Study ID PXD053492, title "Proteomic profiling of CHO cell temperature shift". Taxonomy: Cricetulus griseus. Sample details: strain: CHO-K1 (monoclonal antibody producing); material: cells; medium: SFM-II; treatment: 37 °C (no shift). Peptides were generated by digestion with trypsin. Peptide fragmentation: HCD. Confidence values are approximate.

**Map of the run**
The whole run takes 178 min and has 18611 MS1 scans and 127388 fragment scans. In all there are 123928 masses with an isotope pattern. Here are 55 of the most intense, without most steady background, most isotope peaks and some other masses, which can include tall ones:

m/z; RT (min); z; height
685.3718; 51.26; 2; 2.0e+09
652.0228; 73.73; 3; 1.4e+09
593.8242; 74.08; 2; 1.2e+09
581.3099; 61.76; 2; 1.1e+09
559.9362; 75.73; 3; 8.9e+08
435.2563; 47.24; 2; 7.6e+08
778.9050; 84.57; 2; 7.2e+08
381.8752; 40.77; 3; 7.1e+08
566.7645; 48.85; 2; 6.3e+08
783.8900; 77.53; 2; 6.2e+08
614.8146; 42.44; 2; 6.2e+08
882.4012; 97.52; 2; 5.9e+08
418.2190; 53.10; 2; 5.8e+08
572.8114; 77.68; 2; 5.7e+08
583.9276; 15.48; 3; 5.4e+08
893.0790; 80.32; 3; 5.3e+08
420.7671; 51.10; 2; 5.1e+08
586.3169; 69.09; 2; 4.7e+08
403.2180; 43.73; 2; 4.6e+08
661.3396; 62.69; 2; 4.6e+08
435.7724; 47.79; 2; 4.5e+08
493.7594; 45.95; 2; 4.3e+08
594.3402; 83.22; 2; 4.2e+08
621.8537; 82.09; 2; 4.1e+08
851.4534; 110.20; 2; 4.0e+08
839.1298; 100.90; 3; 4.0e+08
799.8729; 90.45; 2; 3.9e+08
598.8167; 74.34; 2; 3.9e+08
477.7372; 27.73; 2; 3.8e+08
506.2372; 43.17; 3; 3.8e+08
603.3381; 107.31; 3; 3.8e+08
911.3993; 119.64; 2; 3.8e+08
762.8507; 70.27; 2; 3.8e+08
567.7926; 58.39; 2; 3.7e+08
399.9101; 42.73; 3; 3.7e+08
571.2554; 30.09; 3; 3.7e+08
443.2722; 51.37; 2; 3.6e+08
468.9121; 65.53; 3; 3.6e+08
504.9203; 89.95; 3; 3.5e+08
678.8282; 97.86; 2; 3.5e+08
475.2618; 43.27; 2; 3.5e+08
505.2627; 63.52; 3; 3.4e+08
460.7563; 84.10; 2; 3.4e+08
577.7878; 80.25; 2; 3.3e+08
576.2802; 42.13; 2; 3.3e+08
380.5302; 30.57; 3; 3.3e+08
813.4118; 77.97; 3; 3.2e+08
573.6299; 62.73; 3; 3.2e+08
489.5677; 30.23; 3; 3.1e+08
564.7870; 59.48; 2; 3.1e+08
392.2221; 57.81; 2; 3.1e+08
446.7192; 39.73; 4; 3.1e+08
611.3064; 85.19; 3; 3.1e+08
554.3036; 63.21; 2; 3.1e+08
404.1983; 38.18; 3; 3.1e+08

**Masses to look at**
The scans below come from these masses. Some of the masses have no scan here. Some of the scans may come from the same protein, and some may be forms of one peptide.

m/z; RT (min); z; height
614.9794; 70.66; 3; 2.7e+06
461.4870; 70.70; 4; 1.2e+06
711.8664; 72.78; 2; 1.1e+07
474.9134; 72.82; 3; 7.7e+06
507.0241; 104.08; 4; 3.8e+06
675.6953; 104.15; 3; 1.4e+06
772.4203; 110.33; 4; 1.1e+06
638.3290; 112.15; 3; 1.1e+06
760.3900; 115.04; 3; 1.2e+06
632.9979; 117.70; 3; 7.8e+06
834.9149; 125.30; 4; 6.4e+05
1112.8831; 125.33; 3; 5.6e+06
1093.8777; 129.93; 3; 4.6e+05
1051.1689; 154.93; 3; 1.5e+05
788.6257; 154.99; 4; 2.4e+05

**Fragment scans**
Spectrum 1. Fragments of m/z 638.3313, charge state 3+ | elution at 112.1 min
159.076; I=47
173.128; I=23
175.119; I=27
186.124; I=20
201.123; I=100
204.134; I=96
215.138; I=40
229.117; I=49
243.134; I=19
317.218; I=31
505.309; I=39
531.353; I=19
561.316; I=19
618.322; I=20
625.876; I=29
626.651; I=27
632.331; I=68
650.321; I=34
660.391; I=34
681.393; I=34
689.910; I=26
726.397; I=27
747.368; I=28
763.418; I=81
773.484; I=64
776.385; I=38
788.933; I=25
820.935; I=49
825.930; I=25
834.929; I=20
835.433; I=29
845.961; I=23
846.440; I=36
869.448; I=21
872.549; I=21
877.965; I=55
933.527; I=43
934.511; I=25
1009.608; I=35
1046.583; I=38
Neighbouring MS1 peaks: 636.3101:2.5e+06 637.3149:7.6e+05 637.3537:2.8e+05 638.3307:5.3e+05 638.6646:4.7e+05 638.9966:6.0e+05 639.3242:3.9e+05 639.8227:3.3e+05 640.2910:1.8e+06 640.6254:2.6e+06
Best candidate: GTNDM(+15.99)QLQHVIETLIGK (confidence 99%)
Protein: T-complex protein 1 subunit epsilon (Cct5, G3H7K5)
Peaks accounted for:
  159.08 b2
  186.12 y2-H2O
  204.13 y2
  215.14 int. TL
  243.13 int. IE
  317.22 y3
  505.31 y9²⁺
  531.35 y5
  625.88 y11²⁺
  632.33 precursor-H2O³⁺
  660.39 y6
  681.39 y12-NH3²⁺
  689.91 y12²⁺
  763.42 y13²⁺
  773.48 y7
  820.94 y14²⁺
  845.96 y15-CH4SO²⁺
  846.44 b15-H2O²⁺
  869.45 y15-NH3²⁺
  872.55 y8
  877.97 y15²⁺
  1009.61 y9

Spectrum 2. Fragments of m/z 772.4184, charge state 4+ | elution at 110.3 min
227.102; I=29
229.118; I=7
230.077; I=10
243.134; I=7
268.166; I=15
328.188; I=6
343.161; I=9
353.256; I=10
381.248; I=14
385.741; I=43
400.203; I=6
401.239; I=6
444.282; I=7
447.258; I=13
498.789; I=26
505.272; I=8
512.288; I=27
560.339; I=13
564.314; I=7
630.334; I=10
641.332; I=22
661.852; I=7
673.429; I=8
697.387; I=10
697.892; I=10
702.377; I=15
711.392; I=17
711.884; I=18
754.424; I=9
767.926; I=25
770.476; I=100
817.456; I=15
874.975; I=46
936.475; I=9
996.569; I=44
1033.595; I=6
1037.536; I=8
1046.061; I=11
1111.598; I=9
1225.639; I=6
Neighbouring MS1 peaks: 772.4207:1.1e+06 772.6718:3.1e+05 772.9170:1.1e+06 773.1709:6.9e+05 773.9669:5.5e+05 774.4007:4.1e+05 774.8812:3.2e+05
Best candidate: IAIEHLDKISDSVLVDINDPEPLIQTAK (confidence 99%)
Protein: T-complex protein 1 subunit epsilon (Cct5, G3H7K5)
Peaks accounted for:
  227.10 int. PE
  229.12 int. LD
  230.08 int. ND
  243.13 int. IE
  328.19 int. LVD
  343.16 int. DIN
  385.74 y7²⁺
  447.26 y4
  498.79 y9²⁺
  512.29 b14³⁺
  560.34 y5
  564.31 b5
  661.85 b12²⁺
  673.43 y6
  702.38 b13-H2O²⁺
  711.39 b13²⁺
  767.93 b14²⁺
  770.48 y7
  817.46 b15²⁺
  874.98 b16²⁺
  996.57 y9
  1033.60 b9
  1037.54 b19-NH3²⁺
  1046.06 b19²⁺
  1111.60 y10
  1225.64 y11

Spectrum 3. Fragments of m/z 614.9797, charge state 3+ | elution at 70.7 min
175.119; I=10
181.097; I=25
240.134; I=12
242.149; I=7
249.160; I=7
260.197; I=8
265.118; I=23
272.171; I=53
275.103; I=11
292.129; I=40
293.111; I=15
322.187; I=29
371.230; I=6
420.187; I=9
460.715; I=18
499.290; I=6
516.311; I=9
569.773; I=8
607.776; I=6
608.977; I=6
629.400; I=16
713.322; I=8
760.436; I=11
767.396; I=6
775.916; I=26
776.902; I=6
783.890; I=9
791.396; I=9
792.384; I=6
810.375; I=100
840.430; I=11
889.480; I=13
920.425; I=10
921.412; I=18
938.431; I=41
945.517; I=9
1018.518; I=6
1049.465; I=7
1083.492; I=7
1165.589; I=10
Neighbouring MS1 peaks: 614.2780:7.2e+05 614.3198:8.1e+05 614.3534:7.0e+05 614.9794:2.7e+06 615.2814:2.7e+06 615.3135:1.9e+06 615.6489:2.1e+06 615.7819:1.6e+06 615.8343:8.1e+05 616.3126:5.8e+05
Best candidate: YEKEKFEEMIQQIK (confidence 99%)
Protein: T-complex protein 1 subunit epsilon (Cct5, G3H7K5)
Peaks accounted for:
  260.20 y2
  265.12 a2
  275.10 b2-H2O
  293.11 b2
  371.23 y3-NH3
  499.29 y4-NH3
  516.31 y4
  607.78 b9²⁺
  608.98 precursor-H2O³⁺
  629.40 y5
  760.44 y6
  767.40 y12-NH3²⁺
  775.92 y12²⁺
  792.38 b12²⁺
  840.43 y13²⁺
  889.48 y7
  1018.52 y8
  1083.49 b8
  1165.59 y9
Likely interfering peptide: YQQPFEDFR, charge 2, m/z 615.28; its peaks: y1 175.12, b2 292.13, y2 322.19, b3 420.19, y5 713.32, y6 810.38, y7 938.43

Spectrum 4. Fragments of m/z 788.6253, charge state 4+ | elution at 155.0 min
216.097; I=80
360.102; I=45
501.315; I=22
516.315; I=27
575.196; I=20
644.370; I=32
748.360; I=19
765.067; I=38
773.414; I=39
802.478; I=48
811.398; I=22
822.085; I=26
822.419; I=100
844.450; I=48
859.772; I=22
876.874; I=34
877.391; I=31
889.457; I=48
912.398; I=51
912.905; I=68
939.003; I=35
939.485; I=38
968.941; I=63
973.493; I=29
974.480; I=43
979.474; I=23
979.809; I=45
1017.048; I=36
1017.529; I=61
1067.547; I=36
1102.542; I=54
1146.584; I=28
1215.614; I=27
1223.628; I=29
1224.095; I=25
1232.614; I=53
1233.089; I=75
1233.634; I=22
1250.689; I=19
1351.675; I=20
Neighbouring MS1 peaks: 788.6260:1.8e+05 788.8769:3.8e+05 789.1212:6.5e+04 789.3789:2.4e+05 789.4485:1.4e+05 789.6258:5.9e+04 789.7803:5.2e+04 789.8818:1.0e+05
Best candidate: not identified

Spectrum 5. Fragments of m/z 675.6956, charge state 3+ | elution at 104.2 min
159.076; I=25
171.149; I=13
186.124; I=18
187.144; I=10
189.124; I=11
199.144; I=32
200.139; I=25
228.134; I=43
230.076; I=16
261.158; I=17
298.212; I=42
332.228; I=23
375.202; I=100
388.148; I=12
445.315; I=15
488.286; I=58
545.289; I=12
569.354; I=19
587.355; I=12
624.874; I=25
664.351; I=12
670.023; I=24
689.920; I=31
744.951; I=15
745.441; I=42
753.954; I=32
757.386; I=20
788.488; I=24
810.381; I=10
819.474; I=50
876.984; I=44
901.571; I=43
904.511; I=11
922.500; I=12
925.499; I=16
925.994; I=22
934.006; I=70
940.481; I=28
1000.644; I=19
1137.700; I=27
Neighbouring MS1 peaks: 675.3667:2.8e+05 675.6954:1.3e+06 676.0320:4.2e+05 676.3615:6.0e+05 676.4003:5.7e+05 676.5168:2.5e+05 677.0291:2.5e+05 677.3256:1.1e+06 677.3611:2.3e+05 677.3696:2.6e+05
Compared with scan 1, this peptide measures about 112.09 Da heavier. Recurring here: scan 1's b2. Shifted by that mass, divided by the ion's charge: that scan's y13²⁺ to 819.47 (y14²⁺ here), y14²⁺ to 876.98 (y15²⁺ here), y15²⁺ to 934.01 (y16²⁺ here).
Best candidate: GTNDMQLQHVIETLIGKK (confidence 99%)
Protein: T-complex protein 1 subunit epsilon (Cct5, G3H7K5)
Peaks accounted for:
  159.08 b2
  186.12 int. GK
  230.08 int. ND
  332.23 y3
  388.15 b4
  445.32 y4
  569.35 y10²⁺
  624.87 y11-NH3²⁺
  670.02 precursor-NH3³⁺
  689.92 y12²⁺
  744.95 y13-H2O²⁺
  745.44 y13-NH3²⁺
  753.95 y13²⁺
  788.49 y7
  819.47 y14²⁺
  876.98 y15²⁺
  901.57 y8
  925.50 y16-NH3²⁺
  925.99 y16-NH3²⁺+i
  934.01 y16²⁺
  1000.64 y9
  1137.70 y10

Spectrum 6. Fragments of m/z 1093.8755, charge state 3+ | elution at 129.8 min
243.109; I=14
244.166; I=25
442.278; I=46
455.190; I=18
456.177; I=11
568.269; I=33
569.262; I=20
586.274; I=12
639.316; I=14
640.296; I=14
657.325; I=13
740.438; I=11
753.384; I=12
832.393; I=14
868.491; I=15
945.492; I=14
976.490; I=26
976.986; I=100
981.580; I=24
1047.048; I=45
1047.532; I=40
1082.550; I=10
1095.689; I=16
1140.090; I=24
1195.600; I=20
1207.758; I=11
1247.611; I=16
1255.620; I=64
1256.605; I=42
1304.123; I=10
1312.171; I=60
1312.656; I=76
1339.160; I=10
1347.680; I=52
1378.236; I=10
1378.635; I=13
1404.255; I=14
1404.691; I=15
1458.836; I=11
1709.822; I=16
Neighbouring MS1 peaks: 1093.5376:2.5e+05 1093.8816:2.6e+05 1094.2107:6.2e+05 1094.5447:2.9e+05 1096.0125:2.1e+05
Best candidate: ETGANLAICQWGFDDEANHLLLQNALPAVR (confidence 90%)
Protein: T-complex protein 1 subunit epsilon (Cct5, G3H7K5)
Peaks accounted for:
  243.11 int. QN
  442.28 y4
  455.19 b5-H2O
  456.18 b5-NH3
  568.27 b6-H2O
  569.26 b6-NH3
  586.27 b6
  639.32 b7-H2O
  640.30 b7-NH3
  657.33 b7
  740.44 y7
  753.38 b8-NH3
  868.49 y8
  981.58 y9
  1047.05 y19²⁺
  1140.09 y20²⁺
  1195.60 y21-NH3²⁺
  1207.76 y11
  1255.62 y22²⁺
  1312.17 y23²⁺
  1339.16 y24-NH3²⁺
  1347.68 y24²⁺
  1458.84 y13

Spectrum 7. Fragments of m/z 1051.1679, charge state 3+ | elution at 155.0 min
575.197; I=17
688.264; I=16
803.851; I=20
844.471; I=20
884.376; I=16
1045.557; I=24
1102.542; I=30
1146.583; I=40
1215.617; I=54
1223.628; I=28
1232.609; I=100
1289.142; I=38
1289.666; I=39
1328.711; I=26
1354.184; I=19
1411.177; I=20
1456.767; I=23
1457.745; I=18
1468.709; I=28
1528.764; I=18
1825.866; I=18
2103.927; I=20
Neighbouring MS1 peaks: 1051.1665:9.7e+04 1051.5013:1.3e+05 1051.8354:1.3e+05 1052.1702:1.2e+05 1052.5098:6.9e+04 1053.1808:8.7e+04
Best candidate: SQDDEIGDGTTGVVVLAGALLEEAEQLLDR with a calcium ion in place of two protons (+37.947 Da) (unlocalised) (confidence 40%)
Protein: T-complex protein 1 subunit epsilon (Cct5, G3H7K5), if the peptide is right
Peaks accounted for:
  575.20 b5
  1102.54 y9
  1215.62 y10
  1223.63 y24-H2O²⁺
  1232.61 y24²⁺
  1289.14 y25²⁺
  1328.71 y11
  1411.18 y27²⁺
  1456.77 y13
  1468.71 y28²⁺

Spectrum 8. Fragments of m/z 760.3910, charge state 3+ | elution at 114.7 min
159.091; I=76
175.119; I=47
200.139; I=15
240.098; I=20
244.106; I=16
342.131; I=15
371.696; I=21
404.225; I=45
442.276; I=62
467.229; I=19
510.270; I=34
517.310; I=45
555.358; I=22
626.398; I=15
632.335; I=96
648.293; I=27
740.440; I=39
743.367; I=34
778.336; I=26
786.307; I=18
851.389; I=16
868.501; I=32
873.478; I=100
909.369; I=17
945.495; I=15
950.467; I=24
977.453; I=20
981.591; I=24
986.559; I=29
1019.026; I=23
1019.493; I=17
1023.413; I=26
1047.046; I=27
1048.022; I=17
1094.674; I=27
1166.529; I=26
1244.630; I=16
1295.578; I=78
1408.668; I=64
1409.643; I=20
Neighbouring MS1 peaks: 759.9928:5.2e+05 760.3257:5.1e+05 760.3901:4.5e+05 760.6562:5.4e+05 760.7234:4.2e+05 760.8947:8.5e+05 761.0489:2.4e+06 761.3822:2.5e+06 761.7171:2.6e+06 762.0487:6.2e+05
Relative to scan 6, this peptide measures about 1000.45 Da lighter. Shared peaks include scan 6's y4, y7, y8, y9 and y19²⁺.
Best candidate: WGFDDEANHLLLQNALPAVR (confidence 99%)
Protein: T-complex protein 1 subunit epsilon (Cct5, G3H7K5)
Peaks accounted for:
  159.09 immonium W
  175.12 y1
  244.11 b2
  442.28 y4
  555.36 y5
  626.40 y6
  740.44 y7
  868.50 y8
  981.59 y9
  1047.05 y19²⁺
  1094.67 y10

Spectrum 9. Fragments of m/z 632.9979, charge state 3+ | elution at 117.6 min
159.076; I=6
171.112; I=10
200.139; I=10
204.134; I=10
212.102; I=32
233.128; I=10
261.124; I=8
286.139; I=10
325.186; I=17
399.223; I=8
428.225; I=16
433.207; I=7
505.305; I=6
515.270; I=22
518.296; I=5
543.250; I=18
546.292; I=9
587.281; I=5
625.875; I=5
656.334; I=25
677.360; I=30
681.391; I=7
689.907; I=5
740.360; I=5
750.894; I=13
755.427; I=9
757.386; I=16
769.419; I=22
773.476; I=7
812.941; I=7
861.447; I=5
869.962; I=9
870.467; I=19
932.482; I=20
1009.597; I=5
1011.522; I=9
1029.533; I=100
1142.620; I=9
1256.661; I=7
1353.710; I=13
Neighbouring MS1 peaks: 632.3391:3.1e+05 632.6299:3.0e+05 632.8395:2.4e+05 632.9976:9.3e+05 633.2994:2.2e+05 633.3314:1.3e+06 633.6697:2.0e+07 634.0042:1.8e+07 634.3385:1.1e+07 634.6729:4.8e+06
Compared with scan 1, this peptide measures about 16.00 Da lighter. The peaks in common include scan 1's b2, y2, y7, y9, y9²⁺, y11²⁺ and y12²⁺. Shifted by that mass, divided by the ion's charge: that scan's y13²⁺ to 755.43, y14²⁺ to 812.94, y15²⁺ to 869.96.
Best candidate: GTNDMQLQHVIETLIGK (confidence 90%)
Protein: T-complex protein 1 subunit epsilon (Cct5, G3H7K5)
Peaks accounted for:
  159.08 b2
  204.13 y2
  505.31 y9²⁺
  625.88 y11²⁺
  681.39 y12-NH3²⁺
  689.91 y12²⁺
  755.43 y13²⁺
  773.48 y7
  812.94 y14²⁺
  861.45 y15-NH3²⁺
  869.96 y15²⁺
  1009.60 y9
Likely interfering peptide: LGLDFPNLPYLIDGSHK, charge 3, m/z 633.67; its peaks: b2 171.11, b4 399.22, y4 428.23, y5 543.25, b5 546.29, y6 656.33, b7 757.39, y7 769.42, b8 870.47, y8 932.48, y9 1029.53, y10 1142.62, y11 1256.66, y12 1353.71

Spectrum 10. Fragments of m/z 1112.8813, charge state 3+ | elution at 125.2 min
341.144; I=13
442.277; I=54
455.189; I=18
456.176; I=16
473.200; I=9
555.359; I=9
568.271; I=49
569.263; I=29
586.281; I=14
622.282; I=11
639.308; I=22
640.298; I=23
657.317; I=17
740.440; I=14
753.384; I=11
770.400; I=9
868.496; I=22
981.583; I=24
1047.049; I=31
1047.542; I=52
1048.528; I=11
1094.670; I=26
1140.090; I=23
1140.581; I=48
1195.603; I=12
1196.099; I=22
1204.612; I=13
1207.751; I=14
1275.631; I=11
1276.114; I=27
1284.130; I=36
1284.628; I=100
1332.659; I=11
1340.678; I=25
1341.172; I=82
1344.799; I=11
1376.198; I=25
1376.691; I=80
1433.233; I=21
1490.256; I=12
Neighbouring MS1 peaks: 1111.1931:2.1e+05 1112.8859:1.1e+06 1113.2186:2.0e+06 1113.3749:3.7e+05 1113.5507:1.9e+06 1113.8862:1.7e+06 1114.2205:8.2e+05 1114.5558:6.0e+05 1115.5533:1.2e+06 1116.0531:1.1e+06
Against scan 6, the neutral mass is about 57.02 Da heavier. Shared peaks include scan 6's b7, y4, y7, y8, y9, y11, y19²⁺ and y20²⁺. Moved by the same mass, divided by the ion's charge: scan 6's y22²⁺ to 1284.13, y23²⁺ to 1340.68, y24²⁺ to 1376.20.
Best candidate: ETGANLAIC(+57.02)QWGFDDEANHLLLQNALPAVR (confidence 90%)
Protein: T-complex protein 1 subunit epsilon (Cct5, G3H7K5)
Peaks accounted for:
  341.14 b4-H2O
  442.28 y4
  455.19 b5-H2O
  456.18 b5-NH3
  473.20 b5
  555.36 y5
  568.27 b6-H2O
  569.26 b6-NH3
  586.28 b6
  639.31 b7-H2O
  640.30 b7-NH3
  657.32 b7
  740.44 y7
  753.38 b8-NH3
  770.40 b8
  868.50 y8
  981.58 y9
  1047.05 y19²⁺
  1047.54 y19²⁺+i
  1094.67 y10
  1140.09 y20²⁺
  1195.60 y21-NH3²⁺
  1196.10 y21-NH3²⁺+i
  1207.75 y11
  1275.63 y22-NH3²⁺
  1284.13 y22²⁺
  1284.63 y22²⁺+i
  1340.68 y23²⁺
  1344.80 y12
  1376.20 y24²⁺
  1376.69 y24²⁺+i

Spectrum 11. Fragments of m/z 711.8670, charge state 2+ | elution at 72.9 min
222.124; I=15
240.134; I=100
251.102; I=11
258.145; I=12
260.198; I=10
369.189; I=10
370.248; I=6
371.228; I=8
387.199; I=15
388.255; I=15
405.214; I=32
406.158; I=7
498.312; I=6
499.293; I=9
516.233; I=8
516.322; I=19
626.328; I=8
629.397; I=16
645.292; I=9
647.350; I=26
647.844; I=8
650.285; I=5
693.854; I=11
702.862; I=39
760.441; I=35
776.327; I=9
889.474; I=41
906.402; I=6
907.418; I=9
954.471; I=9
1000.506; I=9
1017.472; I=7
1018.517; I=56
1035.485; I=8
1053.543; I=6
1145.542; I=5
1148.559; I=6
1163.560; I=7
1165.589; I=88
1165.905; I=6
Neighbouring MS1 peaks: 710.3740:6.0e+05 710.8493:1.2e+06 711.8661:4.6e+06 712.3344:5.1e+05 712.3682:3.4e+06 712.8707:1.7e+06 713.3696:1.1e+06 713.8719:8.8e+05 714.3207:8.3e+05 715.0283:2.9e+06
Against scan 3, this peptide measures about 420.20 Da lighter. Recurring here: that scan's y2, y4, y5, y6, y7, y8 and y9.
Best candidate: EKFEEMIQQIK (confidence 99%)
Protein: T-complex protein 1 subunit epsilon (Cct5, G3H7K5)
Peaks accounted for:
  240.13 b2-H2O
  258.15 b2
  260.20 y2
  370.25 y3-H2O
  371.23 y3-NH3
  387.20 b3-H2O
  388.26 y3
  405.21 b3
  406.16 int. FEE
  499.29 y4-NH3
  516.32 y4
  629.40 y5
  645.29 b5-H2O
  647.35 y10²⁺
  702.86 precursor-H2O²⁺
  760.44 y6
  776.33 b6-H2O
  889.47 y7
  907.42 b7
  1000.51 y8-H2O
  1017.47 b8-H2O
  1018.52 y8
  1035.49 b8
  1145.54 b9-H2O
  1148.56 y9-NH3
  1163.56 b9
  1165.59 y9

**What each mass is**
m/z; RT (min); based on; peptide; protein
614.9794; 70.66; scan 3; YEKEKFEEMIQQIK; Cct5
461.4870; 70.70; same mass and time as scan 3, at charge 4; YEKEKFEEMIQQIK; Cct5
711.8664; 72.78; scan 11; EKFEEMIQQIK; Cct5
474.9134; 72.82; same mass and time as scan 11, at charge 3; EKFEEMIQQIK; Cct5
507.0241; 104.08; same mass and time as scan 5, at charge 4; GTNDMQLQHVIETLIGKK; Cct5
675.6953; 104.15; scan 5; GTNDMQLQHVIETLIGKK; Cct5
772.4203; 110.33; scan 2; IAIEHLDKISDSVLVDINDPEPLIQTAK; Cct5
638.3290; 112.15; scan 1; GTNDM(+15.99)QLQHVIETLIGK; Cct5
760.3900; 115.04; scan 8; WGFDDEANHLLLQNALPAVR; Cct5
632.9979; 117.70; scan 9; GTNDMQLQHVIETLIGK; Cct5
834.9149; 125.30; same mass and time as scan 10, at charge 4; ETGANLAIC(+57.02)QWGFDDEANHLLLQNALPAVR; Cct5
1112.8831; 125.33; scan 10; ETGANLAIC(+57.02)QWGFDDEANHLLLQNALPAVR; Cct5
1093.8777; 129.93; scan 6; ETGANLAICQWGFDDEANHLLLQNALPAVR; Cct5
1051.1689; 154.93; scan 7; SQDDEIGDGTTGVVVLAGALLEEAEQLLDR plus a calcium ion in place of two protons (+37.947 Da), site not determined (only a guess); Cct5, if the peptide is right
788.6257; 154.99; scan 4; no label; -

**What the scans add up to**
- Scans 1, 2, 3, 5, 6, 8, 9, 10 and 11: 7 peptides of T-complex protein 1 subunit epsilon (Cct5, G3H7K5). These scans cover residues 143-170, 280-323 and 497-514 of its 541 residues. Scan 7 may belong here too.